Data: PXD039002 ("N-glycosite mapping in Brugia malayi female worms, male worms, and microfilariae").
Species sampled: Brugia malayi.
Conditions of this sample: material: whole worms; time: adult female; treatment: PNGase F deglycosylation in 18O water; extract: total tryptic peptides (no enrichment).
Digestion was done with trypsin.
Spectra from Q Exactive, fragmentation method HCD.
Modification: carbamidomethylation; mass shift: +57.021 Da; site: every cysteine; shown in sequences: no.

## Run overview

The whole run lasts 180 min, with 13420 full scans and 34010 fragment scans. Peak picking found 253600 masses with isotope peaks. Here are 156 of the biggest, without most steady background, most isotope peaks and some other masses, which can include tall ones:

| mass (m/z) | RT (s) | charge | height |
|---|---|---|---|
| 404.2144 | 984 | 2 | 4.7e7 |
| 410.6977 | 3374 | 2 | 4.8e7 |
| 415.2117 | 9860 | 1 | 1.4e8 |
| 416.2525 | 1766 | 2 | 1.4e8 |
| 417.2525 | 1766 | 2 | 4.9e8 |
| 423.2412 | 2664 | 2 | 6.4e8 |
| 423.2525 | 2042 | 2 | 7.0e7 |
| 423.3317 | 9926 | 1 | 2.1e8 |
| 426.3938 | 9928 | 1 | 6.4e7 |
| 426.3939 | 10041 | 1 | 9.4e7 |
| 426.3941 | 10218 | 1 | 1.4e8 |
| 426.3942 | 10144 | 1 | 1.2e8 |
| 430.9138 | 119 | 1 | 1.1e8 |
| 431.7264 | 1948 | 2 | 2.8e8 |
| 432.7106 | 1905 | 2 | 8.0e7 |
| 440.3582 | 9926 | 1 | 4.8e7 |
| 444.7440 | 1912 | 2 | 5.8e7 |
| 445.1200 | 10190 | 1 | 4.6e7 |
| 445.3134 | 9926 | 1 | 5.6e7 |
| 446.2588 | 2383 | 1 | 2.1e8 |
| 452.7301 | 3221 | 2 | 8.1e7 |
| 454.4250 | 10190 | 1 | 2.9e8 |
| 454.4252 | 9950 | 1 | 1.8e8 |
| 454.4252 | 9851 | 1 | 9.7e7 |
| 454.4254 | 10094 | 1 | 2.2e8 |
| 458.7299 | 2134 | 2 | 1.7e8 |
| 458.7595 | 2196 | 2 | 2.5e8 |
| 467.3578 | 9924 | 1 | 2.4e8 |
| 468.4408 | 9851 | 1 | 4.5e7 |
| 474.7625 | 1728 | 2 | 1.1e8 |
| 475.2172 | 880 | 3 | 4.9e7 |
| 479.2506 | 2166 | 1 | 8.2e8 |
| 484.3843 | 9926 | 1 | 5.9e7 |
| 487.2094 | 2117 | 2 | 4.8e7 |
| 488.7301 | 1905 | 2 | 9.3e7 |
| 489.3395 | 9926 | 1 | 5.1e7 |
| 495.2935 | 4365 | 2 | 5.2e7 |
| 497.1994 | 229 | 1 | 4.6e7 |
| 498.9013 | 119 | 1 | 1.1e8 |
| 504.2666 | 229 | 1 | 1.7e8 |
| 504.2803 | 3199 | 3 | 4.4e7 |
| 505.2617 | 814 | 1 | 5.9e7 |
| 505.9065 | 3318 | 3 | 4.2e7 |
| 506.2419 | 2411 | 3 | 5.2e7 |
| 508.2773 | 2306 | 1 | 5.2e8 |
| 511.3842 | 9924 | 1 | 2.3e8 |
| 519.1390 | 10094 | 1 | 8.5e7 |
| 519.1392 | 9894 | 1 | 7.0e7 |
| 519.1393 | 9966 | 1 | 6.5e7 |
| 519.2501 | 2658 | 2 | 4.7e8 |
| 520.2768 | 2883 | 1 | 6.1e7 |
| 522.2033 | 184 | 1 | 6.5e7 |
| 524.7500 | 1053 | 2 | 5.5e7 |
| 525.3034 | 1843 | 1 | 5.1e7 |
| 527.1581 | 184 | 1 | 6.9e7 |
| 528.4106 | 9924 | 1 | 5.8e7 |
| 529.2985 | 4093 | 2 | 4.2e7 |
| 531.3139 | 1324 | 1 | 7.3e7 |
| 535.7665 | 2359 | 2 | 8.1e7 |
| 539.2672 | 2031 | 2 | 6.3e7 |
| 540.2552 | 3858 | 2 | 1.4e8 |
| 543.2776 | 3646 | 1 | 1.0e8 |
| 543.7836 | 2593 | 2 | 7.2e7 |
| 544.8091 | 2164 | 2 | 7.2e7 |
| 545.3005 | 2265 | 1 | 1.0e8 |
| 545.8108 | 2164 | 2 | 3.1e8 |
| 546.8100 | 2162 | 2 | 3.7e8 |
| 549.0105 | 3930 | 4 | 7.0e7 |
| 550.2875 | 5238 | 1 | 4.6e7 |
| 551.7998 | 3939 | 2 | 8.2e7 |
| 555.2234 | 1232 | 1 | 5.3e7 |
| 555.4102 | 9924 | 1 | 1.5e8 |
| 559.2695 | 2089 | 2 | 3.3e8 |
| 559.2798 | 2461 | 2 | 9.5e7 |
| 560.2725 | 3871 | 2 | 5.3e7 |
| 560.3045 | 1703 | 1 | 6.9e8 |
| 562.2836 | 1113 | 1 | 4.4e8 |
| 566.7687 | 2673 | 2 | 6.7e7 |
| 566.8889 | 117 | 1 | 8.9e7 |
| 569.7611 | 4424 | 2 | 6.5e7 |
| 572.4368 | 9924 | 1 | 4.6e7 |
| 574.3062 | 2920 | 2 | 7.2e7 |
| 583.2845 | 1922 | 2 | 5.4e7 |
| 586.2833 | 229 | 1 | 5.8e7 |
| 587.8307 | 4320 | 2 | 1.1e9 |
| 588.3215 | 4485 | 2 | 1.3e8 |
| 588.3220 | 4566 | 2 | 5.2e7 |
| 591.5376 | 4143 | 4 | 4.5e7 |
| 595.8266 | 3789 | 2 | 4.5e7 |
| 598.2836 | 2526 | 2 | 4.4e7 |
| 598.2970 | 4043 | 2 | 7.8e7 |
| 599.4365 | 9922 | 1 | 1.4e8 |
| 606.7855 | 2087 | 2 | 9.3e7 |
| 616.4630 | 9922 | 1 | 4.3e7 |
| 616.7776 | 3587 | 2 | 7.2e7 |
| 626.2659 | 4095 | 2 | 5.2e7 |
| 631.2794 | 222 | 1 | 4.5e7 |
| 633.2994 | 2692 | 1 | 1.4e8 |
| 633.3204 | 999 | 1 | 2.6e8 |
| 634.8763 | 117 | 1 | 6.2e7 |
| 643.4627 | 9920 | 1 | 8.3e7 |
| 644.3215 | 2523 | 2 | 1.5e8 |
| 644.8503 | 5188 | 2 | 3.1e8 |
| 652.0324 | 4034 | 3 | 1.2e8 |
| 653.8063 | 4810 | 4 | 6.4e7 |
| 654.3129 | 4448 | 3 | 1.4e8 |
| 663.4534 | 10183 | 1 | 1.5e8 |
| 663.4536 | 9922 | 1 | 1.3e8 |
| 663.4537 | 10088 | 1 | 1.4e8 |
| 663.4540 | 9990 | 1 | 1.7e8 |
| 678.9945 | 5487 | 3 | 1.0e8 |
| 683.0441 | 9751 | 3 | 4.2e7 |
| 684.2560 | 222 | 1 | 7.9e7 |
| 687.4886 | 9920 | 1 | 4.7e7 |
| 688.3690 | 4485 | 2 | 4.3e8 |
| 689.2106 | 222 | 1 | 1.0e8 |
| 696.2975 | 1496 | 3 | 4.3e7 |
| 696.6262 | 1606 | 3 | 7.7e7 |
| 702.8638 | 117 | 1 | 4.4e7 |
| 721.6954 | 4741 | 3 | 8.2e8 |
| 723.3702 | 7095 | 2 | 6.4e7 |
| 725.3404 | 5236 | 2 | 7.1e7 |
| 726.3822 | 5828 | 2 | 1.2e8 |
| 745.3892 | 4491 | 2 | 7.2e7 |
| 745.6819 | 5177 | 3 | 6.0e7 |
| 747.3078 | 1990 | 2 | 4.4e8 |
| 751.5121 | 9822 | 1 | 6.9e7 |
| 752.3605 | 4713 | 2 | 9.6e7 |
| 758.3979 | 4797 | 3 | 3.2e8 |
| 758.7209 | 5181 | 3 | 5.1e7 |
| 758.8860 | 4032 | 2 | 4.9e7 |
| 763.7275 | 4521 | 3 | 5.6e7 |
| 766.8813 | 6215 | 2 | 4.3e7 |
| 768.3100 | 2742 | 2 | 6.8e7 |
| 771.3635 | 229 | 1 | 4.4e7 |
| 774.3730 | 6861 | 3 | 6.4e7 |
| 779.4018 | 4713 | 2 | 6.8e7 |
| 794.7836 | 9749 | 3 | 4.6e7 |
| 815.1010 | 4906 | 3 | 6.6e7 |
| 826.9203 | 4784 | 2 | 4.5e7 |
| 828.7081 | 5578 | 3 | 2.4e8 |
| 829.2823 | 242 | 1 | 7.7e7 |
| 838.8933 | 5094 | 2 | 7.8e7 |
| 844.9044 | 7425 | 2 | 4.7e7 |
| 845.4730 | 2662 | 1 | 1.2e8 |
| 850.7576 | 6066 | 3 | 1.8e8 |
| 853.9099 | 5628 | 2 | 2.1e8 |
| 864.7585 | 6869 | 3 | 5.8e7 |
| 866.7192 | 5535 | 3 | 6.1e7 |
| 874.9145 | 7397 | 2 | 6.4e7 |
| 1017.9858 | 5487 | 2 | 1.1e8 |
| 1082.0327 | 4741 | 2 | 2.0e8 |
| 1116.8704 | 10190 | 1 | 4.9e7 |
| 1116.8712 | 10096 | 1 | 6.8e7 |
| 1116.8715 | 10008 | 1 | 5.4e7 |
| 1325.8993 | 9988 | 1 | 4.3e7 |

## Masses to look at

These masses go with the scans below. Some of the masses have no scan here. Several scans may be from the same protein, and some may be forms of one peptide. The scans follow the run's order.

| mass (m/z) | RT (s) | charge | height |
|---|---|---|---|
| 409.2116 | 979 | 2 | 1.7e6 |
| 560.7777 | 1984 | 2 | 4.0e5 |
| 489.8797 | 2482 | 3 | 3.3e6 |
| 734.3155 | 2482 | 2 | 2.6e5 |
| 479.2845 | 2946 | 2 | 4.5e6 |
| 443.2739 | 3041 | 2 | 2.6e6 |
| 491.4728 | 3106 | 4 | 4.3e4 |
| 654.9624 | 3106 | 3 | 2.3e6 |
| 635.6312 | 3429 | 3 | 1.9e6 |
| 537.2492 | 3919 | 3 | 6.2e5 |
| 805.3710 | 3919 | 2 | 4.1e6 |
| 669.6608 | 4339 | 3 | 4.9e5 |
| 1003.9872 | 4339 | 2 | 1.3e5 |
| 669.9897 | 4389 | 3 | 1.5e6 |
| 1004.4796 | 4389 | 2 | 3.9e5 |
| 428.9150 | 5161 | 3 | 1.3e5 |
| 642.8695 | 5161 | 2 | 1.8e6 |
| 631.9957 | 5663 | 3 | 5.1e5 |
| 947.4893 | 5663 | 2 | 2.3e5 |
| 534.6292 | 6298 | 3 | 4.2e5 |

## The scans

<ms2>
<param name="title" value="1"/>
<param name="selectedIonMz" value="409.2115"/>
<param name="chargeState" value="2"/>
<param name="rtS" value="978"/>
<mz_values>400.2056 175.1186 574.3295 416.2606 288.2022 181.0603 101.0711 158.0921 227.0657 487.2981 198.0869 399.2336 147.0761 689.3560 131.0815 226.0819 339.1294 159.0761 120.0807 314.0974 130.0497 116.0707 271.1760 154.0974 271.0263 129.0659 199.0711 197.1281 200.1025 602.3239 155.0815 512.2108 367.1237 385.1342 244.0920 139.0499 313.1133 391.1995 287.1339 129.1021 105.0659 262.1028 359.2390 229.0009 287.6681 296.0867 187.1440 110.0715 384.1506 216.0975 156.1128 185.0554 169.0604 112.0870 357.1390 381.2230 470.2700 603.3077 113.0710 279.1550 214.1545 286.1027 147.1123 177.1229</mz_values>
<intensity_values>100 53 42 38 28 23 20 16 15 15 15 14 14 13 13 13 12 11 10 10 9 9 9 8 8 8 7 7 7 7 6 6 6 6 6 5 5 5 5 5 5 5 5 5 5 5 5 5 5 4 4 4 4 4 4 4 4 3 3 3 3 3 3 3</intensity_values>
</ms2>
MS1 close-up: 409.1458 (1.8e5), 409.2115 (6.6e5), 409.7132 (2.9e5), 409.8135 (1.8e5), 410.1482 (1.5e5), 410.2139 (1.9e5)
Plausible peptides:
1) QDSAQIR (99%)
Identified fragments:
101.07,a1
112.09,imm R-NH3
131.08,int(SA-CO)
158.09,y1-NH3
159.08,int(SA)
175.12,y1
200.10,int(AQ)
216.10,a2
226.08,b2-H2O
227.07,b2-NH3
244.09,b2
271.18,y2-NH3
279.16,y5-NH3++
287.13,int(SAQ)
287.67,y5++
288.20,y2
313.11,b3-H2O
314.10,b3-NH3
384.15,b4-H2O
385.13,b4-NH3
399.23,y3-NH3
400.21,parent-H2O++
416.26,y3
470.27,y4-NH3
487.30,y4
512.21,b5-H2O
574.33,y5
689.36,y6

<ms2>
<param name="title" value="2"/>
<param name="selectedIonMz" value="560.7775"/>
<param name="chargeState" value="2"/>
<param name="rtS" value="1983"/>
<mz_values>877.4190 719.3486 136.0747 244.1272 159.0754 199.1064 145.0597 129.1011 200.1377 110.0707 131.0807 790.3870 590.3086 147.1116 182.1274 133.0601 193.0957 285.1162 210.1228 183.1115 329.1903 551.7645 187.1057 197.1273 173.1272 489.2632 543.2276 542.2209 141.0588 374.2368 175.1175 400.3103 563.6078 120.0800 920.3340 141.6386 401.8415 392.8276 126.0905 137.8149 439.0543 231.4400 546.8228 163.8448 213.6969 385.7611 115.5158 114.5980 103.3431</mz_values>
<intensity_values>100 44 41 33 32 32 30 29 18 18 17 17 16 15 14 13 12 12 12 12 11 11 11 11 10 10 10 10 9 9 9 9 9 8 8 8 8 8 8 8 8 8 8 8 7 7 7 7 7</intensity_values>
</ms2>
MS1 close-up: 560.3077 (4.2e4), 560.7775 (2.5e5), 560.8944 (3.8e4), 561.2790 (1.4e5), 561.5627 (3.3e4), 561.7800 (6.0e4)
Plausible peptides:
1) SGVSAETDNLK (99%)
Identified fragments:
129.10,y1-H2O
145.06,b2
147.11,y1
244.13,b3
374.24,y3
489.26,y4
551.76,parent-H2O++
590.31,y5
719.35,y6
790.39,y7
877.42,y8

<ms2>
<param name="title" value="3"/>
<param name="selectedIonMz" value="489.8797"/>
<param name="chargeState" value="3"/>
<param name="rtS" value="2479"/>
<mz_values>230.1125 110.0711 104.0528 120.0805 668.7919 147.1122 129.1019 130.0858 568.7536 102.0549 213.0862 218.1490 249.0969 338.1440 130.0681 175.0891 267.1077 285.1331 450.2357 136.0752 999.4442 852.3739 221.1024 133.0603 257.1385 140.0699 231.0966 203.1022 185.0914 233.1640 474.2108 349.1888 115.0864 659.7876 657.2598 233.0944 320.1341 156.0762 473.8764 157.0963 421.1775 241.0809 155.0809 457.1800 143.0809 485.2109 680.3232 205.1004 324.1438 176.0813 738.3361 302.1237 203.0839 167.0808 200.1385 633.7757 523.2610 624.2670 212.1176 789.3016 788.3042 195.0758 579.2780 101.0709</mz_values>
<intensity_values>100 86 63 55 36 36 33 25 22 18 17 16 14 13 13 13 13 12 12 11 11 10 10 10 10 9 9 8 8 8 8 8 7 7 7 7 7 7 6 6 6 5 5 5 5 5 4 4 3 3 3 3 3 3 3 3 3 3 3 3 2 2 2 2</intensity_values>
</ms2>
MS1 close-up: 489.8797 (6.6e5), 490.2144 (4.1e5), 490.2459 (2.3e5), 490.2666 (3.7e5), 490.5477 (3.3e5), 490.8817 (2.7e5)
Plausible peptides:
1) MAEHFGDTETMAK (99%)
Identified fragments:
102.05,imm E
104.05,imm M
110.07,imm H
120.08,imm F
129.10,y1-H2O
130.09,y1-NH3
147.11,y1
175.09,a2
200.14,y2-H2O
203.08,b2
203.10,int(TE-CO)
205.10,int(TM-CO)
213.09,int(TE-H2O)
218.15,y2
231.10,int(TE)
233.09,int(TM)
249.10,int(EH-H2O)
257.14,int(HF-CO)
267.11,int(EH)
285.13,int(HF)
320.13,int(AEH-H2O)
338.14,int(AEH)
349.19,y3
450.24,y4
457.18,int(HFGD)
485.21,int(AEHF)
568.75,y10++
579.28,y5
624.27,y11-H2O++
659.79,y12-H2O++
668.79,y12++
680.32,y6
788.30,b7
852.37,y8
999.44,y9

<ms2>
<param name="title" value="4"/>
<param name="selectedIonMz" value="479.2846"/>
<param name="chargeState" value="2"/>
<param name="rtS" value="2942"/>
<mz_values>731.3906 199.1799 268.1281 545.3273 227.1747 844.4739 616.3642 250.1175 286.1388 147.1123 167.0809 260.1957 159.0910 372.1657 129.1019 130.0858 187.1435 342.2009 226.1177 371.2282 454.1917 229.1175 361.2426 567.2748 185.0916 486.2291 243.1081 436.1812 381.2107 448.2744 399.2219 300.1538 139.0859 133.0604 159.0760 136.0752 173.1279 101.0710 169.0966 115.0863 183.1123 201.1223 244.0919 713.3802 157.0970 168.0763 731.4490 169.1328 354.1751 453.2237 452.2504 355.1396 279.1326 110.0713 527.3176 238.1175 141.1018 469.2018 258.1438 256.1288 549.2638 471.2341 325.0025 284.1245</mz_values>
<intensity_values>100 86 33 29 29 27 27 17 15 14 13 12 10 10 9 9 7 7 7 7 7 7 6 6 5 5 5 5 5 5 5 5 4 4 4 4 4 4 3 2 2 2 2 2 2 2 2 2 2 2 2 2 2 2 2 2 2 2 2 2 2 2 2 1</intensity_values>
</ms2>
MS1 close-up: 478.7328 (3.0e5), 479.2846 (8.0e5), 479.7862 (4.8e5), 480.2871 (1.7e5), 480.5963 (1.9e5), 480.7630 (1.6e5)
Plausible peptides:
1) ILDAPSTIK (99%)
Identified fragments:
129.10,y1-H2O
130.09,y1-NH3
141.10,int(AP-CO)
147.11,y1
157.10,int(PS-CO)
167.08,int(PS-H2O)
169.10,int(AP)
185.09,int(PS)
199.18,a2
201.12,int(LD-CO)
227.17,b2
229.12,int(LD)
238.12,int(APS-H2O)
256.13,int(APS)
260.20,y2
268.13,int(PST-H2O)
284.12,int(DAP)
286.14,int(PST)
300.15,int(LDA)
342.20,b3
361.24,y3
399.22,int(PSTI)
448.27,y4
527.32,y5-H2O
545.33,y5
616.36,y6
713.38,y7-H2O
731.39,y7
844.47,y8

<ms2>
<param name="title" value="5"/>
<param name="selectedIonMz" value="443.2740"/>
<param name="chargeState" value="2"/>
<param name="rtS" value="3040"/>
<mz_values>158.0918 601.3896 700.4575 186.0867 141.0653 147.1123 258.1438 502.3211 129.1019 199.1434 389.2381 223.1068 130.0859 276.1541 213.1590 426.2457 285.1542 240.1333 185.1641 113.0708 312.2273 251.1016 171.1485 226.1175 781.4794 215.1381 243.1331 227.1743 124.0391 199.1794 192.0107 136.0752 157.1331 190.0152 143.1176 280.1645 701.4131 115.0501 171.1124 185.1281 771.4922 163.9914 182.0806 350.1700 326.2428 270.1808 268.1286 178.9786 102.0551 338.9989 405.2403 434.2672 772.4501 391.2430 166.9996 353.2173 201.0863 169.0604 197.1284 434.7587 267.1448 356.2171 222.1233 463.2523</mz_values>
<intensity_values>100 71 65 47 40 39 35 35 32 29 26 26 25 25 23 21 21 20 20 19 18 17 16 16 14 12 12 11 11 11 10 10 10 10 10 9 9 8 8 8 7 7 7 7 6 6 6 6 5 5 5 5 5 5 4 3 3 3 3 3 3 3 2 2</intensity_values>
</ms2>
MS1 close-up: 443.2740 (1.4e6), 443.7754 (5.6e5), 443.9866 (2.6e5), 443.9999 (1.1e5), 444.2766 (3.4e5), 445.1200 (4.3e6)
Plausible peptides:
1) NAVVLLEK (99%)
Identified fragments:
102.06,imm E
129.10,y1-H2O
130.09,y1-NH3
143.12,int(AV-CO)
147.11,y1
158.09,a2
169.06,b2-NH3
171.11,int(AV)
171.15,int(VV-CO)
185.16,int(VL-CO)
186.09,b2
199.14,int(VV)
199.18,int(LL-CO)
213.16,int(VL)
215.14,int(LE-CO)
227.17,int(LL)
243.13,int(LE)
258.14,y2-H2O
267.14,b3-H2O
268.13,b3-NH3
270.18,int(AVV)
276.15,y2
285.15,b3
312.23,int(VVL)
326.24,int(VLL)
356.22,int(LLE)
389.24,y3
434.27,parent-H2O++
434.76,parent-NH3++
502.32,y4
601.39,y5
700.46,y6
771.49,y7

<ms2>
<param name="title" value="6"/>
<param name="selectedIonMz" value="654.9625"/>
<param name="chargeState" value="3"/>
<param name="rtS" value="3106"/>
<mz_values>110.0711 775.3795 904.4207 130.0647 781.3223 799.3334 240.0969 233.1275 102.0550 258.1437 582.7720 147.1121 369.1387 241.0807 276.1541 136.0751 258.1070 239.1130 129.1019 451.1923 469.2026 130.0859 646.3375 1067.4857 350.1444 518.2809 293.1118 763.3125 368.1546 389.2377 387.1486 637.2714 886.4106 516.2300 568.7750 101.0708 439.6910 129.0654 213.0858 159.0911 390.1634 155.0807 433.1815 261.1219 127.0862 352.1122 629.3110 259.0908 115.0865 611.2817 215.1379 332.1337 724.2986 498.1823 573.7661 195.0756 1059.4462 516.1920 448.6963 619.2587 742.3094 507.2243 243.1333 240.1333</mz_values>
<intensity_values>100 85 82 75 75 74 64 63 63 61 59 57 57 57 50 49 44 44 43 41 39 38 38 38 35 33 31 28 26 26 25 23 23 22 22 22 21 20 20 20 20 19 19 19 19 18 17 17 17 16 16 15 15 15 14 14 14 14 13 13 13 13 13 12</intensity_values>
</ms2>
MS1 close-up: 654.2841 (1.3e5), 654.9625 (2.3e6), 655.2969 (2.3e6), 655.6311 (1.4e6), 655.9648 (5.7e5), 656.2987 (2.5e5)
Plausible peptides:
1) ETHTWSGPYEEQEIEK (99%)
Identified fragments:
101.07,imm Q
102.06,a1
110.07,imm H
127.09,int(GP-CO)
129.10,y1-H2O
130.09,y1-NH3
136.08,imm Y
147.11,y1
155.08,int(GP)
159.09,imm W
213.09,b2-H2O
215.14,int(EI-CO)
233.13,int(PY-CO)
239.11,int(TH)
240.10,int(EQ-H2O)
241.08,int(EE-H2O)
243.13,int(EI)
258.11,int(EQ)
258.14,y2-H2O
259.09,int(EE)
261.12,int(PY)
276.15,y2
293.11,int(YE)
350.14,b3-H2O
368.15,b3
369.14,int(EEQ-H2O)
387.15,int(EEQ)
389.24,y3
390.16,int(PYE)
439.69,b8-H2O++
448.70,b8++
451.19,b4-H2O
469.20,b4
516.19,int(EEQE)
518.28,y4
573.77,y9-H2O++
582.77,y9++
611.28,y10++
629.31,y5-NH3
637.27,b5-H2O
646.34,y5
724.30,b6-H2O
742.31,b6
775.38,y6
781.32,b7-H2O
799.33,b7
886.41,y7-H2O
904.42,y7
1059.45,b9
1067.49,y8

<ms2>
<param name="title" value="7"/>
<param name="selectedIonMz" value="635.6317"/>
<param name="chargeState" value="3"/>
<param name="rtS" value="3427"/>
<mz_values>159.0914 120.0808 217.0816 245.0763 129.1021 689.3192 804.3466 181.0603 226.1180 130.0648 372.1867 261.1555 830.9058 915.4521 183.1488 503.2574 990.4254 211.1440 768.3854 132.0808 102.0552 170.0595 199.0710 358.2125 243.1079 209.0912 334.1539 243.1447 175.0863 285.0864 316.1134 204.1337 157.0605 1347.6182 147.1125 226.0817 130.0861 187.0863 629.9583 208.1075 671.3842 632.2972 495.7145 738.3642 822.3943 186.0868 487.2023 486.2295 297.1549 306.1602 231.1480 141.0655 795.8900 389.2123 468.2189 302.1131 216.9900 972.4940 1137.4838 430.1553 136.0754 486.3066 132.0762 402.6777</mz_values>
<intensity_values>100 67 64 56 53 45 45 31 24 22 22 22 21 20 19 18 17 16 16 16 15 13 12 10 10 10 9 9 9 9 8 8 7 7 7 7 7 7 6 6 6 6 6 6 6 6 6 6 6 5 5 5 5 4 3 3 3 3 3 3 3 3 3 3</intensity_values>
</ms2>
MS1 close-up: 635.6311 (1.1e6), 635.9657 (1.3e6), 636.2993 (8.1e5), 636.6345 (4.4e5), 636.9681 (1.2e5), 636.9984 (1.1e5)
Plausible peptides:
1) DEANKPIFWDGENQGGK (99%)
Identified fragments:
102.06,imm E
120.08,imm F
129.10,y1-H2O
130.09,y1-NH3
147.11,y1
159.09,imm W
183.15,int(PI-CO)
186.09,int(AN)
204.13,y2
211.14,int(PI)
217.08,a2
243.11,int(NQ)
243.14,y3-H2O
245.08,b2
261.16,y3
302.11,int(WD)
306.16,int(FW-CO)
316.11,b3
334.15,int(FW)
358.21,int(PIF)
372.19,y4-NH3
389.21,y4
402.68,y8++
430.16,b4
486.23,y5-NH3
486.31,int(KPIF)
487.20,y9-NH3++
495.71,y9++
503.26,y5
629.96,parent-NH3+++
632.30,y6
689.32,y7
738.36,y13++
768.39,b7
804.35,y8
822.39,y15-NH3++
830.91,y15++
915.45,b8
990.43,y9
1137.48,y10
1347.62,y12

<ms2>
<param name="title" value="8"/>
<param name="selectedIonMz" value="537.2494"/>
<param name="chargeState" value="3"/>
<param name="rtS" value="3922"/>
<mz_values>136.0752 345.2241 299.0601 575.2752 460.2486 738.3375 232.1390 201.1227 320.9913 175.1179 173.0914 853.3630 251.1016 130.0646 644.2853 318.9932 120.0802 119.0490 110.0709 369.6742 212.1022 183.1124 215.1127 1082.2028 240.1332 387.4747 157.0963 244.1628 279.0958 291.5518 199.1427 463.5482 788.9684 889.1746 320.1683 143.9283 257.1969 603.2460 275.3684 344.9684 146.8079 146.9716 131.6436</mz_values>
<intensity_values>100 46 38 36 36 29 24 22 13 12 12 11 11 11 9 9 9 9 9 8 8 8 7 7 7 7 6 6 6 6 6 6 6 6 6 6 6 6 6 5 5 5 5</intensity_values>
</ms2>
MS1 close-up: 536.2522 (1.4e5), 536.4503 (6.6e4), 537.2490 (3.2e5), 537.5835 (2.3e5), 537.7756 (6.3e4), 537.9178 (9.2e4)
Plausible peptides:
1) VGATEADLDYDDIGR (99%)
Identified fragments:
136.08,imm Y
157.10,b2
173.09,int(AT)
175.12,y1
215.11,y2-NH3
232.14,y2
251.10,int(DY-CO)
279.10,int(DY)
345.22,y3
369.67,y6++
460.25,y4
575.28,y5
644.29,b7
738.34,y6
853.36,y7

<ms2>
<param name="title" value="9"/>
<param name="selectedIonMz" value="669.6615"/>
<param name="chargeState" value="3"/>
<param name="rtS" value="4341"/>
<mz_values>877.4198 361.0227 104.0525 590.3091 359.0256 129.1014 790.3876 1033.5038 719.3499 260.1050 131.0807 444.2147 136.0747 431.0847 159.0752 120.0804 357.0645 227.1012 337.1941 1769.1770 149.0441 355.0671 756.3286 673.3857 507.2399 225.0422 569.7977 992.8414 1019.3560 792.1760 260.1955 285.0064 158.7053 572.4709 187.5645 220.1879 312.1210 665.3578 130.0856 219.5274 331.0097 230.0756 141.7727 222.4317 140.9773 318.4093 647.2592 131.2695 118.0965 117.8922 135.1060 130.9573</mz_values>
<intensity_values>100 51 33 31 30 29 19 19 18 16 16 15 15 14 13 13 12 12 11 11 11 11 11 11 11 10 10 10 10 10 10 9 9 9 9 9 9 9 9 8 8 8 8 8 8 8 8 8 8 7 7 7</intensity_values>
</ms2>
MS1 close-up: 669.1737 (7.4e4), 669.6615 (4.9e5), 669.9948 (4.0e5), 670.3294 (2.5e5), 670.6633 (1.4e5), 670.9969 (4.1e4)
Against scan 2, this peptide measures about 886.42 Da heavier. Recurring here: that scan's y5, y6, y7 and y8.
Plausible peptides:
1) MQETINGLSGVSAETDNLK (90%)
Identified fragments:
104.05,imm M
129.10,y1-H2O
130.09,y1-NH3
260.11,b2
260.20,y2
590.31,y5
719.35,y6
756.33,b7-H2O
790.39,y7
877.42,y8
1033.50,y10

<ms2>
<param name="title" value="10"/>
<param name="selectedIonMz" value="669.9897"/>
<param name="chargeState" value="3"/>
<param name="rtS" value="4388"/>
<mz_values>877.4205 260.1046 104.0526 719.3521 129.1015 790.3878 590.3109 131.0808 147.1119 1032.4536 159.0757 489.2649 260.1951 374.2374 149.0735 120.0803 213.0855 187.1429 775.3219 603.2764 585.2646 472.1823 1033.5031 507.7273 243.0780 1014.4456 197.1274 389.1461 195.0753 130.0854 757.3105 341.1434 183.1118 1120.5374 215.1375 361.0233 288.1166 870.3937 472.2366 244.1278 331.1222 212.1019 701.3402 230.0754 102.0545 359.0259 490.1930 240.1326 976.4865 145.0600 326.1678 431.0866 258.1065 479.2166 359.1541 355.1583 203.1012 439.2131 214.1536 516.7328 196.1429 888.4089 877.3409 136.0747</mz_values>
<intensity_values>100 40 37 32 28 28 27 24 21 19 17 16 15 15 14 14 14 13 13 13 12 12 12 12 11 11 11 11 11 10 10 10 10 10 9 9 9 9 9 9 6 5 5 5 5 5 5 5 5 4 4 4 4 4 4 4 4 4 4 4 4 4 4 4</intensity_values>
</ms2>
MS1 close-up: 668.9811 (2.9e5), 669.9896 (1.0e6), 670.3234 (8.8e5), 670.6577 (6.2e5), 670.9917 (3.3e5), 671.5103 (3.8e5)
Relative to scan 9, this peptide measures about 0.98 Da heavier. The peaks in common include that scan's b2, y2, y5, y6, y7, y8 and y10.
Plausible peptides:
1) MQETIN(deam)GLSGVSAETDNLK (95%)
Identified fragments:
102.05,imm E
104.05,imm M
129.10,y1-H2O
130.09,y1-NH3
131.08,int(SA-CO)
145.06,int(SG)
147.11,y1
159.08,int(SA)
187.14,int(TI-CO)
197.13,int(TI-H2O)
215.14,int(TI)
230.08,int(DN)
243.08,b2-NH3
244.13,int(SGV)
258.11,int(QE)
260.10,b2
260.20,y2
288.12,int(SAE)
331.12,int(TDN)
341.14,int(QET-H2O)
359.15,int(QET)
374.24,y3
389.15,b3
439.21,y8++
472.18,b4-H2O
472.24,y4-NH3
489.26,y4
490.19,b4
585.26,b5-H2O
590.31,y5
603.28,b5
701.34,y6-H2O
719.35,y6
757.31,b7-H2O
775.32,b7
790.39,y7
870.39,b8-H2O
877.42,y8
888.41,b8
976.49,y9
1014.45,b10-H2O
1032.45,b10
1033.50,y10
1120.54,y11

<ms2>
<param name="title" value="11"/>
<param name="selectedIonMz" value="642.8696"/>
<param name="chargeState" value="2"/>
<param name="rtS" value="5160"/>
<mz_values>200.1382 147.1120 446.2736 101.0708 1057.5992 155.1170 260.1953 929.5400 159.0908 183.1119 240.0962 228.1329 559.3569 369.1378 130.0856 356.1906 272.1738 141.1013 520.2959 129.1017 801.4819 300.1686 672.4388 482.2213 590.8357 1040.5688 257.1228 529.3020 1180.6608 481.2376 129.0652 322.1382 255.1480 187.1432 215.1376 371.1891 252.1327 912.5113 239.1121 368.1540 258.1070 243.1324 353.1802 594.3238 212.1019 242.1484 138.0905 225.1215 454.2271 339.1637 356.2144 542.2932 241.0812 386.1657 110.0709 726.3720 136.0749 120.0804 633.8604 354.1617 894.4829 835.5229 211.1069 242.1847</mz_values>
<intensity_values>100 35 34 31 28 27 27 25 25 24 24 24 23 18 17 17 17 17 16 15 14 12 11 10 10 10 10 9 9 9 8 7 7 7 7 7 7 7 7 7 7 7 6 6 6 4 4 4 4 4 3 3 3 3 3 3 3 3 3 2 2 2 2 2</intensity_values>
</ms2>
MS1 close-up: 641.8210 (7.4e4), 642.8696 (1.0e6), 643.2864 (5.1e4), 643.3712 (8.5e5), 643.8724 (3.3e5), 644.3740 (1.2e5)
Plausible peptides:
1) NLQQEIIWIK (99%)
Identified fragments:
101.07,imm Q
129.10,y1-H2O
130.09,y1-NH3
147.11,y1
159.09,imm W
200.14,a2
211.11,b2-NH3
215.14,int(EI-CO)
225.12,int(EI-H2O)
228.13,b2
240.10,int(QE-H2O)
242.15,int(LQ)
242.18,y2-H2O
243.13,int(EI)
257.12,int(QQ)
258.11,int(QE)
260.20,y2
272.17,int(IW-CO)
300.17,int(IW)
339.16,b3-NH3
353.18,int(QEI-H2O)
356.19,b3
356.21,int(EII)
368.15,int(QQE-H2O)
371.19,int(QEI)
386.17,int(QQE)
446.27,y3
520.30,y8-H2O++
529.30,y8++
542.29,int(EIIW)
559.36,y4
633.86,parent-H2O++
672.44,y5
726.37,b6
801.48,y6
912.51,y7-NH3
929.54,y7
1040.57,y8-NH3
1057.60,y8

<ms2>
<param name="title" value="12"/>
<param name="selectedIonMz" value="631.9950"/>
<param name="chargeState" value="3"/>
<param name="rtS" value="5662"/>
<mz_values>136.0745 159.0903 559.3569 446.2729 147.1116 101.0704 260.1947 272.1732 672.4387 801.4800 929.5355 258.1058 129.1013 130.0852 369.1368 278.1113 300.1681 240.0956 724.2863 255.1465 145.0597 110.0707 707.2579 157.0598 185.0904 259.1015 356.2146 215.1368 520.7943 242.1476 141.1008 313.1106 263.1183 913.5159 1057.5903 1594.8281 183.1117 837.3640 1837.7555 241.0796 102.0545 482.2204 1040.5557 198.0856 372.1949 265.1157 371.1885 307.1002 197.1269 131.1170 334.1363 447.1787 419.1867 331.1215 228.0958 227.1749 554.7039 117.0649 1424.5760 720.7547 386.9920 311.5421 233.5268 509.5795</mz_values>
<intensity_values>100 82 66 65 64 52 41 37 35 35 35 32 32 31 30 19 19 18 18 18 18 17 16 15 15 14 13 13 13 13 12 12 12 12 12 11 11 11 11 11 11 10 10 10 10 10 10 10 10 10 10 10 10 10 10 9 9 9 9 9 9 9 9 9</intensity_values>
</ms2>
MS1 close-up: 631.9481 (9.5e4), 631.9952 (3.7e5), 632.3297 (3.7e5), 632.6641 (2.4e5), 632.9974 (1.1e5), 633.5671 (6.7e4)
Compared with scan 11, this peptide measures about 609.24 Da heavier. Shared peaks include scan 11's y1, y2, y3, y4, y5, y6, y7 and y8. Shifted by that mass: scan 11's b2 to 837.36 (b8 here).
Plausible peptides:
1) SGNSTYNLQQEIIWIK (99%)
Identified fragments:
101.07,imm Q
102.05,imm E
117.06,a2
129.10,y1-H2O
130.09,y1-NH3
136.07,imm Y
145.06,b2
147.11,y1
159.09,imm W
227.17,int(II)
240.10,int(QE-H2O)
242.15,int(LQ)
258.11,int(QE)
259.10,b3
260.19,y2
265.12,int(TY)
272.17,int(IW-CO)
278.11,int(YN)
300.17,int(IW)
356.21,int(EII)
371.19,int(QEI)
419.19,a5
446.27,y3
447.18,b5
559.36,y4
672.44,y5
707.26,b7-NH3
724.29,b7
801.48,y6
837.36,b8
929.54,y7
1057.59,y8

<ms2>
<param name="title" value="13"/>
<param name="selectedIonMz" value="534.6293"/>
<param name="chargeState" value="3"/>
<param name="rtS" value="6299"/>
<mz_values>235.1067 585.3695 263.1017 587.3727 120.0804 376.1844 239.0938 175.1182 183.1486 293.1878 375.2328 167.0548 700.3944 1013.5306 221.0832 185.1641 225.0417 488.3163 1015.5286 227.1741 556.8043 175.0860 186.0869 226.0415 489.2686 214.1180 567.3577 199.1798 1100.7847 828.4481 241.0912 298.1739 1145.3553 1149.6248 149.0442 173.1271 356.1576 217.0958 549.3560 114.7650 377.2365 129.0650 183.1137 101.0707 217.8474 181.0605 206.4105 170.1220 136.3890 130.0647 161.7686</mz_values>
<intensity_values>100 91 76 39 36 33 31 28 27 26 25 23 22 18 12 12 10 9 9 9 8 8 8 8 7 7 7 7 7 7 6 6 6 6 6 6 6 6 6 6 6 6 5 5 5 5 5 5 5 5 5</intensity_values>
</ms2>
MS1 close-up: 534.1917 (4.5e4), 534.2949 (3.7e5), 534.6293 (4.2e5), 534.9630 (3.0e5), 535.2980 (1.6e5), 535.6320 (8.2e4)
Plausible peptides:
1) DFILVGGAQDPLSLR as its M+1 isotope (99%)
Identified fragments:
101.07,imm Q
120.08,imm F
129.07,int(GA)
175.12,y1
186.09,int(GGA)
199.18,int(IL-CO)
214.12,int(VGG)
227.17,int(IL)
235.11,a2
263.10,b2
293.19,y5++
298.17,int(PLS)
375.23,y3
376.18,b3
488.32,y4
489.27,b4
556.80,y11++
567.36,y5-H2O
585.37,y5
700.39,y6
828.45,y7
1013.53,y10

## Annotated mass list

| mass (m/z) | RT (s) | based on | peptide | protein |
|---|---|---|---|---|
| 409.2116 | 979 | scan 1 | QDSAQIR | DUF1768 domain-containing protein (A0A4E9F275) |
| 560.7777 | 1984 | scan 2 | SGVSAETDNLK | DUF1768 domain-containing protein (A0A4E9F275) |
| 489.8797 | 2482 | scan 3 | MAEHFGDTETMAK | DUF1768 domain-containing protein (A0A4E9F275) |
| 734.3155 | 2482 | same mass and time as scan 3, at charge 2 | MAEHFGDTETMAK | DUF1768 domain-containing protein (A0A4E9F275) |
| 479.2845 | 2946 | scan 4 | ILDAPSTIK | DUF1768 domain-containing protein (A0A4E9F275) |
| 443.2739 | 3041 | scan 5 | NAVVLLEK | DUF1768 domain-containing protein (A0A4E9F275) |
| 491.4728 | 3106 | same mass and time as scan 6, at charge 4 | ETHTWSGPYEEQEIEK | DUF1768 domain-containing protein (A0A4E9F275) |
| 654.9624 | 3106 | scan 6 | ETHTWSGPYEEQEIEK | DUF1768 domain-containing protein (A0A4E9F275) |
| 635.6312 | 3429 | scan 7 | DEANKPIFWDGENQGGK | DUF1768 domain-containing protein (A0A4E9F275) |
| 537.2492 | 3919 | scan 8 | VGATEADLDYDDIGR | DUF1768 domain-containing protein (A0A4E9F275) |
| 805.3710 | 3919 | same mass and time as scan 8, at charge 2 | VGATEADLDYDDIGR | DUF1768 domain-containing protein (A0A4E9F275) |
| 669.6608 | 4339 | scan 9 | MQETINGLSGVSAETDNLK | DUF1768 domain-containing protein (A0A4E9F275) |
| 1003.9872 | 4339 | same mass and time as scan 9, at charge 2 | MQETINGLSGVSAETDNLK | DUF1768 domain-containing protein (A0A4E9F275) |
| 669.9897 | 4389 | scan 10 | MQETIN(deam)GLSGVSAETDNLK | DUF1768 domain-containing protein (A0A4E9F275) |
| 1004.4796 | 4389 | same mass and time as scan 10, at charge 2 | MQETIN(deam)GLSGVSAETDNLK | DUF1768 domain-containing protein (A0A4E9F275) |
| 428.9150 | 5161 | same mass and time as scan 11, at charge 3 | NLQQEIIWIK | DUF1768 domain-containing protein (A0A4E9F275) |
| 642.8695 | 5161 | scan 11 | NLQQEIIWIK | DUF1768 domain-containing protein (A0A4E9F275) |
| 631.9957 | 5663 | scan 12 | SGNSTYNLQQEIIWIK | DUF1768 domain-containing protein (A0A4E9F275) |
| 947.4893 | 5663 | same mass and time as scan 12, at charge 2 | SGNSTYNLQQEIIWIK | DUF1768 domain-containing protein (A0A4E9F275) |
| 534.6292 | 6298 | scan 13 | DFILVGGAQDPLSLR as its M+1 isotope | DUF1768 domain-containing protein (A0A4E9F275) |

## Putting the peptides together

- Scans 1, 2, 3, 4, 5, 6, 7, 8, 9, 10, 11, 12 and 13: 12 peptides of DUF1768 domain-containing protein (Bm9204, A0A4E9F275). These scans cover residues 53-83, 109-157, 181-202, 270-286 and 297-312 of its 365 residues.